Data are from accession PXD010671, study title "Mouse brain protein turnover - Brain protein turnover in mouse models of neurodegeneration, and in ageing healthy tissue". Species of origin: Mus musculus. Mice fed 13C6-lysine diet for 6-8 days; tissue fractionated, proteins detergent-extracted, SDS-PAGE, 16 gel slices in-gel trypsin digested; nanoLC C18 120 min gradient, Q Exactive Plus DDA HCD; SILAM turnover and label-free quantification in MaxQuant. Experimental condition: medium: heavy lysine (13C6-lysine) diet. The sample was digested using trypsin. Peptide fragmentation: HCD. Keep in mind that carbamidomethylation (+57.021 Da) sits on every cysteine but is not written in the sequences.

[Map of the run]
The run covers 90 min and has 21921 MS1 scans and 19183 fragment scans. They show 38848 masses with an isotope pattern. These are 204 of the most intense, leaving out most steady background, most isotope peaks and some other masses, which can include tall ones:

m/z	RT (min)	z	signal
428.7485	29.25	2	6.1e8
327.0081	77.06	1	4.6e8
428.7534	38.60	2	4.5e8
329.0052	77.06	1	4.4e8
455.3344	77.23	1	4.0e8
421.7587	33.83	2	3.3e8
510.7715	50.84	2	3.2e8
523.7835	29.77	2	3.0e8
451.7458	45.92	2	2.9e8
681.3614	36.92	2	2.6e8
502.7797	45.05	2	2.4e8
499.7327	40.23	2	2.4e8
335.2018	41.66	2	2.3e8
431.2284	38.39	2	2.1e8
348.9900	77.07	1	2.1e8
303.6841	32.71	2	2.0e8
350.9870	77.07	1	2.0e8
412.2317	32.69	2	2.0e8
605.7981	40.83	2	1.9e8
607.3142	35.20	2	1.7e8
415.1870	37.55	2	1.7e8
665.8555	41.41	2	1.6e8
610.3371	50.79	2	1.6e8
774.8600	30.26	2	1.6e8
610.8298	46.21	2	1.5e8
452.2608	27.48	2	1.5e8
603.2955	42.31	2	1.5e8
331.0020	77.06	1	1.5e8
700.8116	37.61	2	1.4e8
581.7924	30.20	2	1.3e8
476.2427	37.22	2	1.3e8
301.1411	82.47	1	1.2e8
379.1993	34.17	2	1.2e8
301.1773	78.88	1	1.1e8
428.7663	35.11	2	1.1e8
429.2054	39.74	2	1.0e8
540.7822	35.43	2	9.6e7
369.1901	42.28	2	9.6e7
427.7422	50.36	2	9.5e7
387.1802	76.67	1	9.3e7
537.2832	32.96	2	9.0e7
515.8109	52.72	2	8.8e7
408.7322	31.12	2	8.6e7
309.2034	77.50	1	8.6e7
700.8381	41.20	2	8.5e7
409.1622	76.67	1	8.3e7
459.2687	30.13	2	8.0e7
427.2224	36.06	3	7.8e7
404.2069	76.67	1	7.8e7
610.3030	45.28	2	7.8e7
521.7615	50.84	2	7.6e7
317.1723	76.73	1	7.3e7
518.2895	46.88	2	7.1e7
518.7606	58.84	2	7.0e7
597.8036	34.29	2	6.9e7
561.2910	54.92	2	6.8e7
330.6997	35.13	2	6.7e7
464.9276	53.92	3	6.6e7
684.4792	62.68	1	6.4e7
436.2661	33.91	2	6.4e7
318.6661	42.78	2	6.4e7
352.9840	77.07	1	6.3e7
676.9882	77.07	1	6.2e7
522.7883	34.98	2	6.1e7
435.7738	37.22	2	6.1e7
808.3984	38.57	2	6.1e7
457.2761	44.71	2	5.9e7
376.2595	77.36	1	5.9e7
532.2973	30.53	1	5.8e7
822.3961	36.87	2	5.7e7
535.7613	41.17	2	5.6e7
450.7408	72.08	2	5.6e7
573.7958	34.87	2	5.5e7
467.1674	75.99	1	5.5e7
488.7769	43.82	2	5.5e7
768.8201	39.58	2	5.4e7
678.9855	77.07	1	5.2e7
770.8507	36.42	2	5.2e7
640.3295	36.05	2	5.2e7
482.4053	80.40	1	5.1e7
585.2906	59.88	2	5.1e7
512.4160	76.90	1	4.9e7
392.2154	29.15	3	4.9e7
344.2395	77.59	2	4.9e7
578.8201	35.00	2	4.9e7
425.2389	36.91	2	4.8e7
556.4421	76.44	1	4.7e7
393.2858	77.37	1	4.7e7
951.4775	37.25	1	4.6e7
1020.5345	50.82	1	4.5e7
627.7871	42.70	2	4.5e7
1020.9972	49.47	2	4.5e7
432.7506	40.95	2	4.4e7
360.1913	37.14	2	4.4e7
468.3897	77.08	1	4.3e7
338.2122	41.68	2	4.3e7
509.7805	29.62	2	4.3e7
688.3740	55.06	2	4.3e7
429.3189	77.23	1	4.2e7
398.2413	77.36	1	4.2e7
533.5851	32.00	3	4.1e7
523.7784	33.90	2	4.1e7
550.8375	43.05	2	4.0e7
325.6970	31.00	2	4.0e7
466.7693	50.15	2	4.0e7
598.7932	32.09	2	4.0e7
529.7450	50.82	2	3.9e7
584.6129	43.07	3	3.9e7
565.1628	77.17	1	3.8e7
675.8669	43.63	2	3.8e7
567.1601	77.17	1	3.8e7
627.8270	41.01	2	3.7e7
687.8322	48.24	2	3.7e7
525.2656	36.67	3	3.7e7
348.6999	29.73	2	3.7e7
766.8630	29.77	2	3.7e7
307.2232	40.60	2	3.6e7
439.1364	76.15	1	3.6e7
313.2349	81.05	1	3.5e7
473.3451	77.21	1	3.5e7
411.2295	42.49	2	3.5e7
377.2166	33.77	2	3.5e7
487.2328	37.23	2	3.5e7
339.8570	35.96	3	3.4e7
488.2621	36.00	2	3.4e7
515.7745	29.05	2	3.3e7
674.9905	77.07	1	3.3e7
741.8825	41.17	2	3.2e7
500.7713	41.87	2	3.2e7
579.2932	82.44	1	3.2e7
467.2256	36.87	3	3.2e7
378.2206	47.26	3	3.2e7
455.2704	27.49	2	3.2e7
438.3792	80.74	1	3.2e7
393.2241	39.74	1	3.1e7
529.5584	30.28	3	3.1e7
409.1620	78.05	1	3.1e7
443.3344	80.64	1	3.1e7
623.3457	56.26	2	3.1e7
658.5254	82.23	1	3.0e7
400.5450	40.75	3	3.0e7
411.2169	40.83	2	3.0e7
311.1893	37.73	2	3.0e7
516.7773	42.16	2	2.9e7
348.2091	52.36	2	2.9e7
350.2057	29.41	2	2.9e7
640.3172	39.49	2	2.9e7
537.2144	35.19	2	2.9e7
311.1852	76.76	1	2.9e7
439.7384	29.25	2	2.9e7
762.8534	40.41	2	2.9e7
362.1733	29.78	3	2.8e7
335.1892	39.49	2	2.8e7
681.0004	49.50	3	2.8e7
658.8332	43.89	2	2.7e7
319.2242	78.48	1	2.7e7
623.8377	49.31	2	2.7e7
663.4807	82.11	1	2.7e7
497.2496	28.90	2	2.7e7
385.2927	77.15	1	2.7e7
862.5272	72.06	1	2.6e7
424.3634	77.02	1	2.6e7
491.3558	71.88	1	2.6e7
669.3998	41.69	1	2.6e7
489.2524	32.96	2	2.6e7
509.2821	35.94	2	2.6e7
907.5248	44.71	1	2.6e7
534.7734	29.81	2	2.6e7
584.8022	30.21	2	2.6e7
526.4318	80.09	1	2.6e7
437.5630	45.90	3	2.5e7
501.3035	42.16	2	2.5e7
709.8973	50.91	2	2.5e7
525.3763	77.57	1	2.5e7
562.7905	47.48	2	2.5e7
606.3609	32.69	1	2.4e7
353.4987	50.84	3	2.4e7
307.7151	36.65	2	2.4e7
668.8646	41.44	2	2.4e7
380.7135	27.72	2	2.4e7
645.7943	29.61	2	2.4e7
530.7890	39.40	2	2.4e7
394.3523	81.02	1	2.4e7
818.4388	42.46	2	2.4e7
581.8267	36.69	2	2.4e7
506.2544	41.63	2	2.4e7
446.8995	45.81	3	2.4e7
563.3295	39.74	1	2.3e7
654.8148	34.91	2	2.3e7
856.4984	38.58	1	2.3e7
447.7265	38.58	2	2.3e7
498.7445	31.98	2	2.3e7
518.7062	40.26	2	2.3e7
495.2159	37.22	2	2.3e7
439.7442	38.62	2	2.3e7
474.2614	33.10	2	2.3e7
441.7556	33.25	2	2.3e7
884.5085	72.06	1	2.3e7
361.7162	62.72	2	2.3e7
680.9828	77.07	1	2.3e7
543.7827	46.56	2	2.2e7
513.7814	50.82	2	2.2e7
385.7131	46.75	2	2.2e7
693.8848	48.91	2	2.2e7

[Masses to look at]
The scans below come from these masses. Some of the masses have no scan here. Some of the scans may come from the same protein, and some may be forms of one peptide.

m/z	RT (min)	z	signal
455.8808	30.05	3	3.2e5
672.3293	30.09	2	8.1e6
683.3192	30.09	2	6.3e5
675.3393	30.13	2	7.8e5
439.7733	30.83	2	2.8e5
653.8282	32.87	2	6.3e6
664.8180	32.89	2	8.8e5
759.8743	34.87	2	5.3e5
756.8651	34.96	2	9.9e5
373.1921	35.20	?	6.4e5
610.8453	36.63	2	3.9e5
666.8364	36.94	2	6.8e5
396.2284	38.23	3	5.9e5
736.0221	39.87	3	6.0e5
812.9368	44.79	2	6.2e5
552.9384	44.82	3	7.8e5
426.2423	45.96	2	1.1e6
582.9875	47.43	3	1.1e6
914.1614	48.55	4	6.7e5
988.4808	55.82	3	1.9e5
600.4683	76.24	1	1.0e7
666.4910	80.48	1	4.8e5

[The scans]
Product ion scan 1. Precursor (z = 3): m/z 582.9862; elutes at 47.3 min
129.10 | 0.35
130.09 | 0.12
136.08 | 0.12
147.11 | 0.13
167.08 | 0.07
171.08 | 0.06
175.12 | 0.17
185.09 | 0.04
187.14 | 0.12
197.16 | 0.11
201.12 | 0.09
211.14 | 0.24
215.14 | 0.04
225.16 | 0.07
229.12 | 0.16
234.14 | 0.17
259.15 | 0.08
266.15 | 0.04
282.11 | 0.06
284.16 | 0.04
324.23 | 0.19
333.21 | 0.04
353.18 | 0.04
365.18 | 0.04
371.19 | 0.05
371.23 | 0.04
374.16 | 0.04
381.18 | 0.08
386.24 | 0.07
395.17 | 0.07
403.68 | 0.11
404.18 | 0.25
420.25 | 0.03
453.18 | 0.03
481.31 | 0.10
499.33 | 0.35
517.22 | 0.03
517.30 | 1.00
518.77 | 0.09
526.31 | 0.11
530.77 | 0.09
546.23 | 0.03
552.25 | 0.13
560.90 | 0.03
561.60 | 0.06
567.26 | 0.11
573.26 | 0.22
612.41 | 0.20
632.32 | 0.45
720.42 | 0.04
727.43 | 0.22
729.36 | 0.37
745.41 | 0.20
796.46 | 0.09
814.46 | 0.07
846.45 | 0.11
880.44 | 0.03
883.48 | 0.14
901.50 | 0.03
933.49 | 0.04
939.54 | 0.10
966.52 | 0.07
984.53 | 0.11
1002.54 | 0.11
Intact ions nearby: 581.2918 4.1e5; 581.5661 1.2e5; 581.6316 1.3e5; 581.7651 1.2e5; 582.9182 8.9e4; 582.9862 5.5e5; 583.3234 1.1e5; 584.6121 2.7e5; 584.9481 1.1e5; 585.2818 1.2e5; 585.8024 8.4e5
Leading candidate: KGSLLIDSSTIDPSVSK (very high)
Explained peaks: y1 = 147.11; y2 = 234.14; y3 = 333.21; y4 = 420.25; y5 = 517.30; y5²⁺ = 259.15; y6 = 632.32; y7 = 745.41; y8 = 846.45; y9 = 933.49; b4 = 386.24; b5 = 499.33; b6 = 612.41; b7 = 727.43; b8 = 814.46; b9 = 901.50; b10 = 1002.54; y1-H2O = 129.10; y1-NH3 = 130.09; b5-H2O = 481.31; b8-H2O = 796.46; b9-H2O = 883.48; b10-H2O = 984.53; internal-PS-H2O = 167.08; internal-PS = 185.09; internal-TI-CO = 187.14; internal-SL = 201.12; internal-TI = 215.14; internal-ID = 229.12; internal-PSV-H2O = 266.15; internal-PSV = 284.16; internal-GSLL = 371.23

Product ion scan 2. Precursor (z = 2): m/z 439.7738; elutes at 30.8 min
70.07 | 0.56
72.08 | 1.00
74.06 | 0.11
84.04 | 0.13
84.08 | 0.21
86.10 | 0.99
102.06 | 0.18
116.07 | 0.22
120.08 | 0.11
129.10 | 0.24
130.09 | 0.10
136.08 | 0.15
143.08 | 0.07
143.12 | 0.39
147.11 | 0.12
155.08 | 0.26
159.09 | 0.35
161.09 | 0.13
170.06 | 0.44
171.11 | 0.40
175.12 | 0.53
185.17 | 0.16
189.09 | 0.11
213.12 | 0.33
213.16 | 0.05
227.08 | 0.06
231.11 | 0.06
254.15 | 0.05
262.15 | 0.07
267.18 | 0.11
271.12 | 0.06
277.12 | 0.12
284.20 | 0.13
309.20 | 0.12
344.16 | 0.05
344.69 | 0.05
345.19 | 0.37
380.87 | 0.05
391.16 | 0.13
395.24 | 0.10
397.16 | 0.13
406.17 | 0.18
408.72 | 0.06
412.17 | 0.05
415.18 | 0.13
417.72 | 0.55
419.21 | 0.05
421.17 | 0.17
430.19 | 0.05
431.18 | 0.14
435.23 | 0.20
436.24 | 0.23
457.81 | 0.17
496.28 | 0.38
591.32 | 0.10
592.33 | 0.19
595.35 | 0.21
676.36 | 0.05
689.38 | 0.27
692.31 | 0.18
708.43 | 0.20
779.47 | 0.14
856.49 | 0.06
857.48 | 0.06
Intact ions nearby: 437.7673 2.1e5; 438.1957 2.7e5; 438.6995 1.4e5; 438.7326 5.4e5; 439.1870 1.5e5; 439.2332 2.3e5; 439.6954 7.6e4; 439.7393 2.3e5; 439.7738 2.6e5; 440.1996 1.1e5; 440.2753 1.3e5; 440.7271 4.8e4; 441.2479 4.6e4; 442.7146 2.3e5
Leading candidate: VALVTGANK[Label:13C(6)] (very high)
Explained peaks: y2 = 267.18; y4 = 395.24; y5 = 496.28; y6 = 595.35; y7 = 708.43; y8 = 779.47; b2 = 171.11; b3 = 284.20; a2 = 143.12; internal-TGAN = 344.16; V immonium = 72.08; T immonium = 74.06; L/I immonium = 86.10

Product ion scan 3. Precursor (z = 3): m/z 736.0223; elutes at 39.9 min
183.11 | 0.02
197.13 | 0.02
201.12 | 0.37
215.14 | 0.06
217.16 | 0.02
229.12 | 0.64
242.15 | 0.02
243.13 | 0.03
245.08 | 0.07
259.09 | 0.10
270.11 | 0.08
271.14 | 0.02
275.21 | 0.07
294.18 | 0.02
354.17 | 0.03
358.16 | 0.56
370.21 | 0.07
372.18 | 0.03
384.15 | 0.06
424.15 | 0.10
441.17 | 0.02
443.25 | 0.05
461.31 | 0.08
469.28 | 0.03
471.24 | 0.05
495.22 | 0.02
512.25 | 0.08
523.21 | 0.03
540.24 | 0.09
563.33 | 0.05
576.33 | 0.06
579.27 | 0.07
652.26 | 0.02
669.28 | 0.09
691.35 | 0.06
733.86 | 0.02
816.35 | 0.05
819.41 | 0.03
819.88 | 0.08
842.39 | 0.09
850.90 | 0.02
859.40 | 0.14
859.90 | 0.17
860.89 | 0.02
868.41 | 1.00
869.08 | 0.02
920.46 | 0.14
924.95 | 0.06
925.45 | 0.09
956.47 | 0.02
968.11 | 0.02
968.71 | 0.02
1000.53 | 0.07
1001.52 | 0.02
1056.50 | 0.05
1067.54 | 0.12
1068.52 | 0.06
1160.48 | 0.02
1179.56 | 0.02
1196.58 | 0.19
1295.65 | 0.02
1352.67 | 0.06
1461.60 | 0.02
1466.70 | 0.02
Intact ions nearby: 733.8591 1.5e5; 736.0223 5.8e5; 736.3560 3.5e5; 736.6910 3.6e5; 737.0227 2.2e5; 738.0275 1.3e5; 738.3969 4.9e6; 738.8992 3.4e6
Leading candidate: VEELPGDNGVEFTQDDSVKK (very high)
Explained peaks: y2 = 275.21; y4 = 461.31; y5 = 576.33; y6 = 691.35; y7 = 819.41; y8 = 920.46; y9 = 1067.54; y10 = 1196.58; y11 = 1295.65; y12 = 1352.67; y13 = 1466.70; y13²⁺ = 733.86; y15²⁺ = 819.88; y16²⁺ = 868.41; y17²⁺ = 924.95; b2 = 229.12; b3 = 358.16; b4 = 471.24; y10-NH3 = 1179.56; y16-H2O²⁺ = 859.40; y16-NH3²⁺ = 859.90; a2 = 201.12; a4 = 443.25; internal-EL-CO = 215.14; internal-EL = 243.13; internal-EE = 259.09; internal-PGD = 270.11; internal-NGV = 271.14; internal-EEL-H2O = 354.17; internal-EEL = 372.18; internal-PGDN = 384.15; internal-PGDNG = 441.17; internal-PGDNGV = 540.24; y17²⁺ isotope = 925.45

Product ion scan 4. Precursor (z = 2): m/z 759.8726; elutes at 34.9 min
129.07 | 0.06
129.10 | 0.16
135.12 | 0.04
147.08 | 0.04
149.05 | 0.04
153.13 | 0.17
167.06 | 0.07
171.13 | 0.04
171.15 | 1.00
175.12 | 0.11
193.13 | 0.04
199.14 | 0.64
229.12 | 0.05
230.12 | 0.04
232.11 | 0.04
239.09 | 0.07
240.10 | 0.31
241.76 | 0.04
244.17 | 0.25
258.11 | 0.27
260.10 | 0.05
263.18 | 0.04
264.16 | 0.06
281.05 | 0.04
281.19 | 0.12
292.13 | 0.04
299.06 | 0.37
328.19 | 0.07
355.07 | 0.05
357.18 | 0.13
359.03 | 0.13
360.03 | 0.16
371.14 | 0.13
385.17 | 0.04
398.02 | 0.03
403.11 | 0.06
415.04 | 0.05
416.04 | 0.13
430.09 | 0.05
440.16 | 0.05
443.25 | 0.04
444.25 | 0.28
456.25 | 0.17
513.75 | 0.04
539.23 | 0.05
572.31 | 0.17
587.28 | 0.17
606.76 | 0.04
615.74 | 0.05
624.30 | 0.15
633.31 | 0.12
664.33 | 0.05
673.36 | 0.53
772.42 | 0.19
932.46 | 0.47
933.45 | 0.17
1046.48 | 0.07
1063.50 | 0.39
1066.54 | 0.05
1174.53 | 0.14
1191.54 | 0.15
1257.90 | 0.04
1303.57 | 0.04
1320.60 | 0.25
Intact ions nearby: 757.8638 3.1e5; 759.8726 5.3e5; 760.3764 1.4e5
Leading candidate: VVEQMCVTQYQK[Label:13C(6)] (very high)
Explained peaks: y1 = 153.13; y2 = 281.19; y3 = 444.25; y4 = 572.31; y5 = 673.36; y6 = 772.42; y7 = 932.46; y8 = 1063.50; y10 = 1320.60; b2 = 199.14; b3 = 328.19; b4 = 456.25; y1-H2O = 135.12; y2-H2O = 263.18; y2-NH3 = 264.16; y8-NH3 = 1046.48; y9-NH3 = 1174.53; y10-NH3 = 1303.57; a2 = 171.15; internal-VE = 229.12; internal-TQ = 230.12; internal-EQ-H2O = 240.10; internal-EQ = 258.11; internal-QY = 292.13; internal-VEQ = 357.18

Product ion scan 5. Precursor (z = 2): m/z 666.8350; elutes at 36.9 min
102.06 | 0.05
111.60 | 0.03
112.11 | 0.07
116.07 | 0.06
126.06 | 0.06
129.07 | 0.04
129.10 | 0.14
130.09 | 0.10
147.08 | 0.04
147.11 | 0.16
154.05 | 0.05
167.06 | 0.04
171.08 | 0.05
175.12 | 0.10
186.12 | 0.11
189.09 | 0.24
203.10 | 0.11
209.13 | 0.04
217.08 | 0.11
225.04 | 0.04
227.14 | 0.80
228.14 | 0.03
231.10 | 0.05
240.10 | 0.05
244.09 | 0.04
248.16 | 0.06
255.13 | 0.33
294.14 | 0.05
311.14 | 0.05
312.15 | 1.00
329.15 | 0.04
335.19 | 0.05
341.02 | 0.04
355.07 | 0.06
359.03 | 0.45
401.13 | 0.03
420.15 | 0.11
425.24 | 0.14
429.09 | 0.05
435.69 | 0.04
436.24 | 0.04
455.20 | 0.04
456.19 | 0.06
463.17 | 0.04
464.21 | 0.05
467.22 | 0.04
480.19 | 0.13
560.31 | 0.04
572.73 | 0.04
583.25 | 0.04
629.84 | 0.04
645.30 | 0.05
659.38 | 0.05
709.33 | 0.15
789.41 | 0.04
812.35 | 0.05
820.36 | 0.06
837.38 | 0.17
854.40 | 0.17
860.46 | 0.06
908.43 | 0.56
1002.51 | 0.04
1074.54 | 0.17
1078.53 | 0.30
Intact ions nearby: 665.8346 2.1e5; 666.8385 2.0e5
Leading candidate: [Delta:H(2)C(2)]-DLGLAQDSATSTK (moderate)
Explained peaks: y1 = 147.11; y2 = 248.16; y3 = 335.19; y4 = 436.24; y7 = 709.33; y8 = 837.38; y9 = 908.43; y11 = 1078.53; b2 = 255.13; b3 = 312.15; b4 = 425.24; y1-H2O = 129.10; y1-NH3 = 130.09; y8-NH3 = 820.36; b3-H2O = 294.14; a2 = 227.14; internal-TS-H2O = 171.08; internal-TS = 189.09; internal-QD = 244.09

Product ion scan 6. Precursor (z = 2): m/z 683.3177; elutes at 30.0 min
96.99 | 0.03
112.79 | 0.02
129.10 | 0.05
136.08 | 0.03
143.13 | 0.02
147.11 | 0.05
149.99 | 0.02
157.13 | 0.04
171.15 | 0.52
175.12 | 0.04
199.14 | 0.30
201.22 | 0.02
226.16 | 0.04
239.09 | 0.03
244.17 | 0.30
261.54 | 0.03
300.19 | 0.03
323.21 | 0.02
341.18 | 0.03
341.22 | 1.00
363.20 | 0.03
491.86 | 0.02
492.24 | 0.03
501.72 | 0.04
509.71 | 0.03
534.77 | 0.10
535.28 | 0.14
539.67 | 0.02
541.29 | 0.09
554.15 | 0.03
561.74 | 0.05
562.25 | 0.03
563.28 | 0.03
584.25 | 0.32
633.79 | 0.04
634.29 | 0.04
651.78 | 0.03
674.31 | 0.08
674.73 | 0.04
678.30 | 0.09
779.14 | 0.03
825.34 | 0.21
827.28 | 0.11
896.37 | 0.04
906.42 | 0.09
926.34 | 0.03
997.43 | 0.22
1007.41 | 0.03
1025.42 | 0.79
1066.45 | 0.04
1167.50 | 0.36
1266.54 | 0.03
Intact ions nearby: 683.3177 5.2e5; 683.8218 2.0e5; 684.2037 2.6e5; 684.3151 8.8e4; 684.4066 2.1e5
Leading candidate: VVTCEVDAEPPK with a sodium ion in place of a proton (+21.982 Da) (unlocalised) (high)
Explained peaks: y1 = 147.11; y2 = 244.17; y3 = 341.22; y5 = 541.29; y6 = 678.30; y8 = 906.42; y9 = 1066.45; y10 = 1167.50; y10²⁺ = 584.25; y11²⁺ = 633.79; b2 = 199.14; b3 = 300.19; b7 = 825.34; b8 = 896.37; b9 = 1025.42; y1-H2O = 129.10; y2-H2O = 226.16; y3-H2O = 323.21; b9-H2O = 1007.41; a2 = 171.15; a9 = 997.43; p-H2O²⁺ = 674.31; y11²⁺ isotope = 634.29

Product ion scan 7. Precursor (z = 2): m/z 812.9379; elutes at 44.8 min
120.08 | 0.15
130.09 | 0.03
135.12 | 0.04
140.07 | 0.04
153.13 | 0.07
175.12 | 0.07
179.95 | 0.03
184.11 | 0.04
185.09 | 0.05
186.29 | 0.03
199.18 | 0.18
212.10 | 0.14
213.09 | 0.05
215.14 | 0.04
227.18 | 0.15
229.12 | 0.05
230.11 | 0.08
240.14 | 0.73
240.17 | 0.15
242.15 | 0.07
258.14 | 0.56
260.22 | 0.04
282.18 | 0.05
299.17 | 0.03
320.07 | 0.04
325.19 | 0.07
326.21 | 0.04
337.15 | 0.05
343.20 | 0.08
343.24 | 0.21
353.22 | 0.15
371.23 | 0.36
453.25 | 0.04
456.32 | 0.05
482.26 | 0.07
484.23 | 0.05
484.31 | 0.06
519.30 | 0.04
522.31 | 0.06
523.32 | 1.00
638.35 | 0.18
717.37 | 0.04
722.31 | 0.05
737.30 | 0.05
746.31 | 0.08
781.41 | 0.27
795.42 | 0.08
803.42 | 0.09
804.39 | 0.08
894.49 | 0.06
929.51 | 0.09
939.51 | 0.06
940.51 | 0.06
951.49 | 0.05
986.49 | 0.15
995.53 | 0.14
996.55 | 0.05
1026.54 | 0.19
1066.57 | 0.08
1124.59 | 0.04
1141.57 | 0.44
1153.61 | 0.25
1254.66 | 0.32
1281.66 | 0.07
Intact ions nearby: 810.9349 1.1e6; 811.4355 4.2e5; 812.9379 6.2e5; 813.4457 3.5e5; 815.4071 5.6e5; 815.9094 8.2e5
Leading candidate: GSLLIDSSTIDPSVSK[Label:13C(6)] (very high)
Explained peaks: y1 = 153.13; y2 = 240.17; y5 = 523.32; y6 = 638.35; y9 = 939.51; y10 = 1026.54; y11 = 1141.57; y12 = 1254.66; b3 = 258.14; b4 = 371.23; b5 = 484.31; y1-H2O = 135.12; b3-H2O = 240.14; b4-H2O = 353.22; a4 = 343.24; a5 = 456.32; internal-PS = 185.09; internal-LL-CO = 199.18; internal-DP = 213.09; internal-TI = 215.14; internal-LL = 227.18; internal-ID = 229.12

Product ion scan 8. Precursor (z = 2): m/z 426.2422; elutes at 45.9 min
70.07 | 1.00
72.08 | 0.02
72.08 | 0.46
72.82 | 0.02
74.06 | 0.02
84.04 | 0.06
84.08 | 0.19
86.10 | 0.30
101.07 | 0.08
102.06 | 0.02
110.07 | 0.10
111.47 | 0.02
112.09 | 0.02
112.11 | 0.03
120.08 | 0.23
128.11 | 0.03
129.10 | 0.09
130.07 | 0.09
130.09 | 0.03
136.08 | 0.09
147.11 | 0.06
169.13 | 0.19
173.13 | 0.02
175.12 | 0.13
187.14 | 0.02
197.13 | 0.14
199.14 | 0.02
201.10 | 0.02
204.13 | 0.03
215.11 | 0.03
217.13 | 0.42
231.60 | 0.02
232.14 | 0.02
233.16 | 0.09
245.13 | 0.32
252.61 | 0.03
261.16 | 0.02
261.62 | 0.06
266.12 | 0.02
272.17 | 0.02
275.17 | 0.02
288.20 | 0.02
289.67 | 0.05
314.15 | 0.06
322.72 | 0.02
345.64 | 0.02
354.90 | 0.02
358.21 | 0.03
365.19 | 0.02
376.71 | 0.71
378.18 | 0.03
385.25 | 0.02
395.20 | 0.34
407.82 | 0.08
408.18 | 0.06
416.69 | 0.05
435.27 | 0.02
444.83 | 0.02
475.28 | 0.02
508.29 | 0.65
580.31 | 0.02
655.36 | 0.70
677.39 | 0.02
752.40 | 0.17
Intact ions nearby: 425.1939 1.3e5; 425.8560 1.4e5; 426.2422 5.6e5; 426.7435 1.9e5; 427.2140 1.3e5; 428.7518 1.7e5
Leading candidate: VPFIYGR (very high)
Explained peaks: y1 = 175.12; y2 = 232.14; y3 = 395.20; y4 = 508.29; y5 = 655.36; y6 = 752.40; y6²⁺ = 376.71; b2 = 197.13; y2-NH3 = 215.11; y3-NH3 = 378.18; a2 = 169.13; internal-PF-CO = 217.13; internal-FI-CO = 233.16; internal-PF = 245.13; internal-FI = 261.16; internal-PFI = 358.21; P immonium = 70.07; V immonium = 72.08; L/I immonium = 86.10; R-NH3 immonium = 112.09; F immonium = 120.08; Y immonium = 136.08

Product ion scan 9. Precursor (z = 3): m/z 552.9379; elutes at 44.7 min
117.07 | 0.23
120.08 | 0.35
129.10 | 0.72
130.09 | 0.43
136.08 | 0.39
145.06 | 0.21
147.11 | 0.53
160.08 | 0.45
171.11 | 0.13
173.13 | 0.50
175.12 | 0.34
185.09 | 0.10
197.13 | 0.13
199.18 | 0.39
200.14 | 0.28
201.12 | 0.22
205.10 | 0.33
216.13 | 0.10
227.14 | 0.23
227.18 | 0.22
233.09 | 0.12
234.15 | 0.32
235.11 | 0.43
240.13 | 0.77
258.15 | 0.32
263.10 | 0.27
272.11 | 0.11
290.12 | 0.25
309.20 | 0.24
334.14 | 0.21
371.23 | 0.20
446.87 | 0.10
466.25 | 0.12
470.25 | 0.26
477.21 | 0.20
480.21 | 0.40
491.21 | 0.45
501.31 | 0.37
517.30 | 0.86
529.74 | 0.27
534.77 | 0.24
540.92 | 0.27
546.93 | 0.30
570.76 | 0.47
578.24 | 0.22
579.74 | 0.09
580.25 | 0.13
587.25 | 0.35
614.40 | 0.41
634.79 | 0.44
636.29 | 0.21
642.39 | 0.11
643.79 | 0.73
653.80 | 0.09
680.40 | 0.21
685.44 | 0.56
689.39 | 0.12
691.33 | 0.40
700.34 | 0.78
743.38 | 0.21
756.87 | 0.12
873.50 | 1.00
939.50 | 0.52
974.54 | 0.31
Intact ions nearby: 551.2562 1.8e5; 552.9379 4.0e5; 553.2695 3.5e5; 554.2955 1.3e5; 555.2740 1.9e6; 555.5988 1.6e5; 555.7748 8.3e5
Compared with scan 1, the neutral mass is about 90.14 Da lighter. Shared peaks include that scan's y1, y2 and y5.
Leading candidate: GSLLIDSSTIDPSVSK and a calcium ion in place of two protons (+37.947 Da), position not fixed by the fragments (high)
Explained peaks: y1 = 147.11; y2 = 234.15; y5 = 517.30; y10²⁺ = 529.74; y11²⁺ = 587.25; y12²⁺ = 643.79; y13²⁺ = 700.34; y14²⁺ = 756.87; b2 = 145.06; b3 = 258.15; b4 = 371.23; y1-H2O = 129.10; y1-NH3 = 130.09; y2-H2O = 216.13; y11-H2O²⁺ = 578.24; y12-H2O²⁺ = 634.79; y13-H2O²⁺ = 691.33; b3-H2O = 240.13; a2 = 117.07

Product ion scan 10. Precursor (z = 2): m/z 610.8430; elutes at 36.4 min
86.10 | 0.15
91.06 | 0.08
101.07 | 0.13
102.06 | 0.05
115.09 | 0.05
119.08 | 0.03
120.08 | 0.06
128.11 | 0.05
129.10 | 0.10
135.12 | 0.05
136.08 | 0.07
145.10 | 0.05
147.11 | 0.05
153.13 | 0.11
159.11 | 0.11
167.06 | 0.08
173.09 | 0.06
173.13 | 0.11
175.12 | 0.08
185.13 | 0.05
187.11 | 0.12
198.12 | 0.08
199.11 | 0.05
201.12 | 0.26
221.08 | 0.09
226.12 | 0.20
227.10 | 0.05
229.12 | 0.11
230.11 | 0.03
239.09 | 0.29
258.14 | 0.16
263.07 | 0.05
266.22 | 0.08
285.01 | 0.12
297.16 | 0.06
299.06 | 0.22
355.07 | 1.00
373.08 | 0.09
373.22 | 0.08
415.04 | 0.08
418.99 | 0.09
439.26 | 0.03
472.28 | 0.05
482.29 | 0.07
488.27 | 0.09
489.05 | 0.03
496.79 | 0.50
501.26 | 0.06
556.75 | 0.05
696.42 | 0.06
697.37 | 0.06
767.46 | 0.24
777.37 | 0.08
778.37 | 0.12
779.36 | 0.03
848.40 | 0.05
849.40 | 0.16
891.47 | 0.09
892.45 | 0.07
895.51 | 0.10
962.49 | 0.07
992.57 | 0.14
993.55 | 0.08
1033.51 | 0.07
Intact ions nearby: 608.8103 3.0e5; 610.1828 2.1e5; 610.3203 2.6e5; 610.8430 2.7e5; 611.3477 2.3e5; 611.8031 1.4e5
Leading candidate: VEPQATISEIK[Label:13C(6)] (very high)
Explained peaks: y1 = 153.13; y2 = 266.22; y4 = 482.29; y6 = 696.42; y7 = 767.46; y8 = 895.51; y9 = 992.57; y9²⁺ = 496.79; b2 = 229.12; y1-H2O = 135.12; y8-H2O²⁺ = 439.26; y9-NH3²⁺ = 488.27; a2 = 201.12; internal-PQA = 297.16; L/I immonium = 86.10; Q immonium = 101.07; E immonium = 102.06

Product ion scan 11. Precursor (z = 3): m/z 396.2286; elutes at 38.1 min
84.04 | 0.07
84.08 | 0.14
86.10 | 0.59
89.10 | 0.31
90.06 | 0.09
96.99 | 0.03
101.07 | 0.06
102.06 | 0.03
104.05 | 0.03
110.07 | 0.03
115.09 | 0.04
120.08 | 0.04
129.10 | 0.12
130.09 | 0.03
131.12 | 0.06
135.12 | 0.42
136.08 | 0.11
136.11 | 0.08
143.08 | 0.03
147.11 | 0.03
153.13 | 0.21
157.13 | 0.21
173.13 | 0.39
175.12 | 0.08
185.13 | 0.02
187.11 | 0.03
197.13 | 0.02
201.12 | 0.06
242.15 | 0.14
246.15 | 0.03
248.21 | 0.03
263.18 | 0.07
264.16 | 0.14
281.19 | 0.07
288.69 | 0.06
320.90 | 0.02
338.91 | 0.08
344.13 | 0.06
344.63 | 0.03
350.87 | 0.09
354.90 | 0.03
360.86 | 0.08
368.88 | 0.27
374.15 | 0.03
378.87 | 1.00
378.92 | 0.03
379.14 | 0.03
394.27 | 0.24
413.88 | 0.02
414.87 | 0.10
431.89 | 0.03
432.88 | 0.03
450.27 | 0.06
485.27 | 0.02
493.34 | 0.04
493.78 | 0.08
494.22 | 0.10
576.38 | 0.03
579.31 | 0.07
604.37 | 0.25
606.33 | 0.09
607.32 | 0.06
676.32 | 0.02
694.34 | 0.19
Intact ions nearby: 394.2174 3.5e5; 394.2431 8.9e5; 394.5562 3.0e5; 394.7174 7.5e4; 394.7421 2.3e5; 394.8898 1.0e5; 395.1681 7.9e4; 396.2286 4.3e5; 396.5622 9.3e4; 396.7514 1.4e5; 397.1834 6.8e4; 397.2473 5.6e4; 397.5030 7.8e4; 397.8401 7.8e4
Leading candidate: SLK[Label:13C(6)]DEDVLQK[Label:13C(6)] (very high)
Explained peaks: y1 = 153.13; y2 = 281.19; y3 = 394.27; y4 = 493.34; y8²⁺ = 493.78; b2 = 201.12; b4 = 450.27; b5 = 579.31; b6 = 694.34; y1-H2O = 135.12; y1-NH3 = 136.11; y2-H2O = 263.18; y2-NH3 = 264.16; y8-NH3²⁺ = 485.27; b6-H2O = 676.32; a2 = 173.13; internal-K[Label:13C(6)]DED = 494.22; E-H2O immonium = 84.04; L/I immonium = 86.10; Q immonium = 101.07; E immonium = 102.06

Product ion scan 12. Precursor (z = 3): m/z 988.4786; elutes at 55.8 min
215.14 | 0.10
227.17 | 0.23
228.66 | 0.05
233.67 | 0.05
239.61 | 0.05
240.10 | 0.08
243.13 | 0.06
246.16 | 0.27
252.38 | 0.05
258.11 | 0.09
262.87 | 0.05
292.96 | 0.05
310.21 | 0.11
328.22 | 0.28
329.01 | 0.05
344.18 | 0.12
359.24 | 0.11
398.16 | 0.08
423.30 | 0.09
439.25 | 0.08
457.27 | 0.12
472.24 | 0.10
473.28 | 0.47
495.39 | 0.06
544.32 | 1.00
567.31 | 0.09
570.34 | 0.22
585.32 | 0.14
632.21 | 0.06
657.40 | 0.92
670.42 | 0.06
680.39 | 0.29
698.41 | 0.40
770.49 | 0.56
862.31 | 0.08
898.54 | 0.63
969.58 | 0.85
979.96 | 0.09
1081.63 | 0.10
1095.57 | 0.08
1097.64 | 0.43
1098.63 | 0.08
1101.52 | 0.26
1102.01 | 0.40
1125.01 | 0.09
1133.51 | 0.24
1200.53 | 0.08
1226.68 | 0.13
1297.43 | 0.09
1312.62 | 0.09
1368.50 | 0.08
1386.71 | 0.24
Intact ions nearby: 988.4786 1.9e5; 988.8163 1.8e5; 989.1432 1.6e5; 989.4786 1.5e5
Leading candidate: LLTLEQPQGDSM[Oxidation]M[Oxidation]TCEQAQLLANLAR (very high)
Explained peaks: y2 = 246.16; y3 = 359.24; y4 = 473.28; y5 = 544.32; y6 = 657.40; y7 = 770.49; y8 = 898.54; y9 = 969.58; y10 = 1097.64; y11 = 1226.68; y12 = 1386.71; y20²⁺ = 1133.51; b2 = 227.17; b3 = 328.22; b5 = 570.34; b6 = 698.41; b10 = 1095.57; y20-CH4SO²⁺ = 1101.52; y20-NH3²⁺ = 1125.01; b3-H2O = 310.21; b4-H2O = 423.30; b6-H2O = 680.39; b12-NH3 = 1312.62; internal-LT = 215.14; internal-EQ-H2O = 240.10; internal-LE = 243.13; internal-EQ = 258.11; internal-TLE = 344.18; internal-PQGD = 398.16; internal-LTLE = 457.27; internal-TLEQ = 472.24; y20-CH4SO²⁺ isotope = 1102.01

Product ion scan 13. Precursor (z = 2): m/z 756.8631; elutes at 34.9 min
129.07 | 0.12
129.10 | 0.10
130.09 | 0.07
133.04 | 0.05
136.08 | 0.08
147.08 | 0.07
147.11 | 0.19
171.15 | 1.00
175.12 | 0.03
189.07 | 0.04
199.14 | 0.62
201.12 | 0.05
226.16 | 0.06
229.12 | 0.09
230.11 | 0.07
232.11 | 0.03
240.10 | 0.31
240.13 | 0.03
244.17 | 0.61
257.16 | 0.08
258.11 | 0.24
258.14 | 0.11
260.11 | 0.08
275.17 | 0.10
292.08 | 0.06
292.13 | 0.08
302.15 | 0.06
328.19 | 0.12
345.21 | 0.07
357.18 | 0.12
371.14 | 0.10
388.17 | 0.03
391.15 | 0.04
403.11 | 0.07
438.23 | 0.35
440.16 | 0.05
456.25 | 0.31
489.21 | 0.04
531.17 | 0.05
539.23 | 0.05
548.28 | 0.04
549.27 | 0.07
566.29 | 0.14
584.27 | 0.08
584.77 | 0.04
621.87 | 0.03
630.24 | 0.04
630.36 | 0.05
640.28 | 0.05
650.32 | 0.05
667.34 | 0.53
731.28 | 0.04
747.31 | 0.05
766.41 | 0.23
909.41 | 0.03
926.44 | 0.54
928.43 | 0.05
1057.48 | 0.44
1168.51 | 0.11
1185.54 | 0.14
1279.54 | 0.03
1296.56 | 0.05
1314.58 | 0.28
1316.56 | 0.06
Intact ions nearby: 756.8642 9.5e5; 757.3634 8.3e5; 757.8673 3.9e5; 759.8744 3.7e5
Compared with scan 4, this peptide measures about 6.02 Da lighter. Shared peaks include scan 4's b2, b3 and b4. Moved by the same mass: scan 4's y1 to 147.11, y2 to 275.17, y3 to 438.23, y4 to 566.29, y5 to 667.34.
Leading candidate: VVEQMCVTQYQK (very high)
Explained peaks: y1 = 147.11; y2 = 275.17; y3 = 438.23; y4 = 566.29; y5 = 667.34; y6 = 766.41; y7 = 926.44; y8 = 1057.48; y9 = 1185.54; y10 = 1314.58; b2 = 199.14; b3 = 328.19; b4 = 456.25; b6 = 747.31; y1-H2O = 129.10; y1-NH3 = 130.09; y2-H2O = 257.16; y2-NH3 = 258.14; y4-H2O = 548.28; y4-NH3 = 549.27; y5-NH3 = 650.32; y7-NH3 = 909.41; y9-NH3 = 1168.51; a2 = 171.15; internal-VT = 201.12; internal-VE = 229.12; internal-TQ = 230.11; internal-QM-CO = 232.11; internal-EQ-H2O = 240.10; internal-EQ = 258.11; internal-QM = 260.11; internal-MC = 292.08; internal-QY = 292.13; internal-VEQ = 357.18; internal-MCV = 391.15; internal-CVTQ = 489.21; C(cam) immonium = 133.04; Y immonium = 136.08

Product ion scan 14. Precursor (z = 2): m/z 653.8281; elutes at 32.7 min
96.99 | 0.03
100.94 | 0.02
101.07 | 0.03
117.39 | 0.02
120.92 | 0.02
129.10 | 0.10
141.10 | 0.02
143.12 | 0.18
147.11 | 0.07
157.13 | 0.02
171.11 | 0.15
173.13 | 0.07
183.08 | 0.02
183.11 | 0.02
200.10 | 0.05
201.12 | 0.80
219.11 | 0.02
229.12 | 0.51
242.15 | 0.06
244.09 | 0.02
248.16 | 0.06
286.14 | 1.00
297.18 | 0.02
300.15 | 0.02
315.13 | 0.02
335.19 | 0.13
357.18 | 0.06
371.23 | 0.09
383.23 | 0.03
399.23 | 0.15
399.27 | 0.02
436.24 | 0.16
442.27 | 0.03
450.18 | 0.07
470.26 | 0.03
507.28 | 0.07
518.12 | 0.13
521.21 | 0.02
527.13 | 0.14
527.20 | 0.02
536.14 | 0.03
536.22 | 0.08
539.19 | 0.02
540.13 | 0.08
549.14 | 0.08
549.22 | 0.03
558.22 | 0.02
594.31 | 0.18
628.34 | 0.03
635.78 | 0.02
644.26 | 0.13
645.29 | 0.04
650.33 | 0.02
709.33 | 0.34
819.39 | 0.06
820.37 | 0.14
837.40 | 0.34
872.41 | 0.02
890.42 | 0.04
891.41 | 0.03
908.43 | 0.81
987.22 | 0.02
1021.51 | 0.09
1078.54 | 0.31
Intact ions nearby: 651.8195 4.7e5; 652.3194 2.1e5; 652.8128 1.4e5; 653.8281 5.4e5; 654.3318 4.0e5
Leading candidate: DLGLAQDSATSTK (very high)
Explained peaks: y1 = 147.11; y2 = 248.16; y3 = 335.19; y4 = 436.24; y5 = 507.28; y6 = 594.31; y7 = 709.33; y8 = 837.40; y9 = 908.43; y10 = 1021.51; y11 = 1078.54; b2 = 229.12; b3 = 286.14; b4 = 399.23; b5 = 470.26; y1-H2O = 129.10; y8-H2O = 819.39; y8-NH3 = 820.37; y9-H2O = 890.42; y9-NH3 = 891.41; a2 = 201.12; a4 = 371.23; a5 = 442.27; internal-LG-CO = 143.12; internal-LG = 171.11; internal-AQ = 200.10; internal-GLA = 242.15; internal-QD = 244.09; internal-AQD = 315.13; Q immonium = 101.07

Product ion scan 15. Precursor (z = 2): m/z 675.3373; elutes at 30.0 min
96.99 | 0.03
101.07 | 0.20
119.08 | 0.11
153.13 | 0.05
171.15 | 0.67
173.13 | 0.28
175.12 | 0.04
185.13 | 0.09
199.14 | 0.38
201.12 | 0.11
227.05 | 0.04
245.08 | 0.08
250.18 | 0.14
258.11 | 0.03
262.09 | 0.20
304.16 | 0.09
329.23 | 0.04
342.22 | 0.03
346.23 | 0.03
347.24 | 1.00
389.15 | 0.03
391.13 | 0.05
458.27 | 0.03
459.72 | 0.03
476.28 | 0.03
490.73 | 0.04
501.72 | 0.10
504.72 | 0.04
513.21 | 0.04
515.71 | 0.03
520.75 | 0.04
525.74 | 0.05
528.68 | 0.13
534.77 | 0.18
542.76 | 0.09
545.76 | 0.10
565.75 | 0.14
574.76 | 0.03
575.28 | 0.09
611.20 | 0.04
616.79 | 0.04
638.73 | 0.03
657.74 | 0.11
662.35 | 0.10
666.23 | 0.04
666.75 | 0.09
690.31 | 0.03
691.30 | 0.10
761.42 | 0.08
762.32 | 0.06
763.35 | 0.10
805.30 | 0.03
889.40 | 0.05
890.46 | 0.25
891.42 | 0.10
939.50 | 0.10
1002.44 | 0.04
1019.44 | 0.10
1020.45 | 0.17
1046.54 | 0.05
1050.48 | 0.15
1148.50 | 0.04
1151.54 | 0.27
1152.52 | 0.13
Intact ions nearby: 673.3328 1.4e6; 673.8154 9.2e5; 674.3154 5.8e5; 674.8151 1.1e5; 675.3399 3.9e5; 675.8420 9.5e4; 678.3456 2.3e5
Against scan 6, the neutral mass is about 15.96 Da lighter. The peaks in common include scan 6's b2. Shifted by that mass: scan 6's y6 to 662.35, y8 to 890.46, y9 to 1050.48, y10 to 1151.54.
Leading candidate: VVTCEVDAEPPK[Label:13C(6)] (very high)
Explained peaks: y1 = 153.13; y2 = 250.18; y3 = 347.24; y4 = 476.28; y6 = 662.35; y7 = 761.42; y8 = 890.46; y9 = 1050.48; y9²⁺ = 525.74; y10 = 1151.54; b2 = 199.14; y3-H2O = 329.23; y4-H2O = 458.27; y11-H2O²⁺ = 616.79; a2 = 171.15; internal-VT-CO = 173.13; internal-VT = 201.12; internal-TC = 262.09; internal-CEV = 389.15; internal-TCE = 391.13

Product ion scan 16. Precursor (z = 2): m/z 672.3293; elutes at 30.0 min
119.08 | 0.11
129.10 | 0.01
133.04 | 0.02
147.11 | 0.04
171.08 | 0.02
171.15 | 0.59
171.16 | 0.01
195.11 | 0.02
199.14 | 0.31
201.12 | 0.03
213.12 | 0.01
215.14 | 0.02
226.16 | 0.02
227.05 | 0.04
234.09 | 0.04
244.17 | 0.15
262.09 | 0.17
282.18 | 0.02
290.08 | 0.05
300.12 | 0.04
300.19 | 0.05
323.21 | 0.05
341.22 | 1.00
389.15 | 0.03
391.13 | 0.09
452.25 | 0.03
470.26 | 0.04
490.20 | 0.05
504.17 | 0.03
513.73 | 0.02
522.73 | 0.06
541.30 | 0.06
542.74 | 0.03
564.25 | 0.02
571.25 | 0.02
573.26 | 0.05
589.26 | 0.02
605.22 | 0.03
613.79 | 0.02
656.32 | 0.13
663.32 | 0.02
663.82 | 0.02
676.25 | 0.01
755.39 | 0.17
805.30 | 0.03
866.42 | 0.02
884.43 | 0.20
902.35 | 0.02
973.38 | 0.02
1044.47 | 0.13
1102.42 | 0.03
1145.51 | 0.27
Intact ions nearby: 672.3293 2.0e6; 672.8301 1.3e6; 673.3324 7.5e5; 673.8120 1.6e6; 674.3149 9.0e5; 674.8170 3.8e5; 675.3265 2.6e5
Compared with scan 15, this peptide measures about 6.02 Da lighter. Recurring here: that scan's b2. Shifted by that mass: that scan's y1 to 147.11, y2 to 244.17, y3 to 341.22, y4 to 470.26, y6 to 656.32.
Leading candidate: VVTCEVDAEPPK (very high)
Explained peaks: y1 = 147.11; y2 = 244.17; y3 = 341.22; y4 = 470.26; y5 = 541.30; y6 = 656.32; y7 = 755.39; y8 = 884.43; y9 = 1044.47; y9²⁺ = 522.73; y10 = 1145.51; y10²⁺ = 573.26; b2 = 199.14; b3 = 300.19; b5 = 589.26; y1-H2O = 129.10; y2-H2O = 226.16; y3-H2O = 323.21; y4-H2O = 452.25; y8-H2O = 866.42; y9-H2O²⁺ = 513.73; y10-H2O²⁺ = 564.25; y11-H2O²⁺ = 613.79; b3-H2O = 282.18; b5-H2O = 571.25; a2 = 171.15; p-H2O²⁺ = 663.32; internal-PP = 195.11; internal-VT = 201.12; internal-TC-CO = 234.09; internal-TC = 262.09; internal-CE = 290.08; internal-CEV = 389.15; internal-TCE = 391.13; internal-VTCE = 490.20; C(cam) immonium = 133.04; p-H2O²⁺ isotope = 663.82

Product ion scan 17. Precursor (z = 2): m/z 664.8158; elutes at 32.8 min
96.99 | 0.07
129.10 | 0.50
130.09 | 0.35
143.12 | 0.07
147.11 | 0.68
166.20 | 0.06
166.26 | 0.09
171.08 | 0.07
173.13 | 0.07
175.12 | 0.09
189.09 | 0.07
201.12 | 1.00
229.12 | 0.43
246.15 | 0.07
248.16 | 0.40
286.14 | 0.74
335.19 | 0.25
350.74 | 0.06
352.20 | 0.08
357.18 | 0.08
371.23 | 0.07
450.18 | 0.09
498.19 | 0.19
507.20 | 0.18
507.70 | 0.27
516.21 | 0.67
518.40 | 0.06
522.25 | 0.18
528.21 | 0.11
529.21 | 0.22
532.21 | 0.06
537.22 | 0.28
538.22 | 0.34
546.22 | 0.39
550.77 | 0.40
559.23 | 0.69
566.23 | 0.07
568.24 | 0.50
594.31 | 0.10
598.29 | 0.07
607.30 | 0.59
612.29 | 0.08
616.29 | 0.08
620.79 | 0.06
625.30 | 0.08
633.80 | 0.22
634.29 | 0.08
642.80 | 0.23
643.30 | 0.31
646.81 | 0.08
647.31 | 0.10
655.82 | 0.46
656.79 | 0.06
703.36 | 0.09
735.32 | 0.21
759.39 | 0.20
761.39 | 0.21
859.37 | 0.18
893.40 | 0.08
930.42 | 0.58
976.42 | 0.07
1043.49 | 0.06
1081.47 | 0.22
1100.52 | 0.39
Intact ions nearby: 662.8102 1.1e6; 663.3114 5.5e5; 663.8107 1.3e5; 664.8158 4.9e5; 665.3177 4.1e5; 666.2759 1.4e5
Compared with scan 14, this peptide measures about 21.98 Da heavier. The peaks in common include scan 14's b2, b3, y1, y2, y3 and y6. Shifted by that mass: that scan's y8 to 859.37, y9 to 930.42, y10 to 1043.49, y11 to 1100.52.
Leading candidate: DLGLAQDSATSTK with a sodium ion in place of a proton (+21.982 Da) (unlocalised) (high)
Explained peaks: y1 = 147.11; y2 = 248.16; y3 = 335.19; y6 = 594.31; y8 = 859.37; y9 = 930.42; y10 = 1043.49; y10²⁺ = 522.25; y11 = 1100.52; y11²⁺ = 550.77; y12²⁺ = 607.30; b2 = 229.12; b3 = 286.14; b7 = 735.32; b9 = 893.40; b11 = 1081.47; y1-H2O = 129.10; y1-NH3 = 130.09; a2 = 201.12; p-H2O²⁺ = 655.82; internal-TS-H2O = 171.08; internal-TS = 189.09

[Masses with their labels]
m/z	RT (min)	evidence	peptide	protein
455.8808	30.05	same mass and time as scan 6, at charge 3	VVTCEVDAEPPK, carrying a sodium ion in place of a proton (+21.982 Da) at an undetermined site	Comtd1
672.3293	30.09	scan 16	VVTCEVDAEPPK	Comtd1
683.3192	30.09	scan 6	VVTCEVDAEPPK + a sodium ion in place of a proton (+21.982 Da) (site open)	Comtd1
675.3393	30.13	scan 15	VVTCEVDAEPPK[Label:13C(6)]	Comtd1
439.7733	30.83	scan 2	VALVTGANK[Label:13C(6)]	Cbr1 (or a close relative)
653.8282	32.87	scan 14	DLGLAQDSATSTK	Hibadh
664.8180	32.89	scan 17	DLGLAQDSATSTK plus a sodium ion in place of a proton (+21.982 Da), site not determined	Hibadh
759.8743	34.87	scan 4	VVEQMCVTQYQK[Label:13C(6)]	Prnp
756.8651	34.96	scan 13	VVEQMCVTQYQK	Prnp
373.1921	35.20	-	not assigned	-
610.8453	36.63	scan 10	VEPQATISEIK[Label:13C(6)]	Tecr
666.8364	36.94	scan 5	[Delta:H(2)C(2)]-DLGLAQDSATSTK (uncertain)	Hibadh, if the peptide is right
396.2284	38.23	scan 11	SLK[Label:13C(6)]DEDVLQK[Label:13C(6)]	Tecr
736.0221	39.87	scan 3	VEELPGDNGVEFTQDDSVKK	Fbxo2
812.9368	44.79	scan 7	GSLLIDSSTIDPSVSK[Label:13C(6)]	Hibadh
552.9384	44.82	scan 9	GSLLIDSSTIDPSVSK, carrying a calcium ion in place of two protons (+37.947 Da) at an undetermined site	Hibadh
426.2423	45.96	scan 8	VPFIYGR	Tecr
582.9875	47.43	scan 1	KGSLLIDSSTIDPSVSK	Hibadh
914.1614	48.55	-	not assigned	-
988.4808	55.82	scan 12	LLTLEQPQGDSM[Oxidation]M[Oxidation]TCEQAQLLANLAR	Comtd1
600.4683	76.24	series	likely a PEG-type polymer or detergent, one of a series 44.026 Da apart in neutral mass	-
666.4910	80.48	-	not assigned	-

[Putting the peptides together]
- Scans 1, 7, 9, 14 and 17: 3 peptides of 3-hydroxyisobutyrate dehydrogenase, mitochondrial (Hibadh, Q99L13). These scans cover residues 124-140 and 284-296 of its 335 residues. Scan 5 may belong here too.
- Scans 6, 12, 15 and 16: 2 peptides of Catechol O-methyltransferase domain-containing protein 1 (Comtd1, Q8BIG7). These scans cover residues 74-99 and 130-141 of its 262 residues.
- Scans 8, 10 and 11: 3 peptides of Very-long-chain enoyl-CoA reductase (Tecr, Q9CY27). These scans cover residues 23-33, 58-67 and 109-115 of its 308 residues.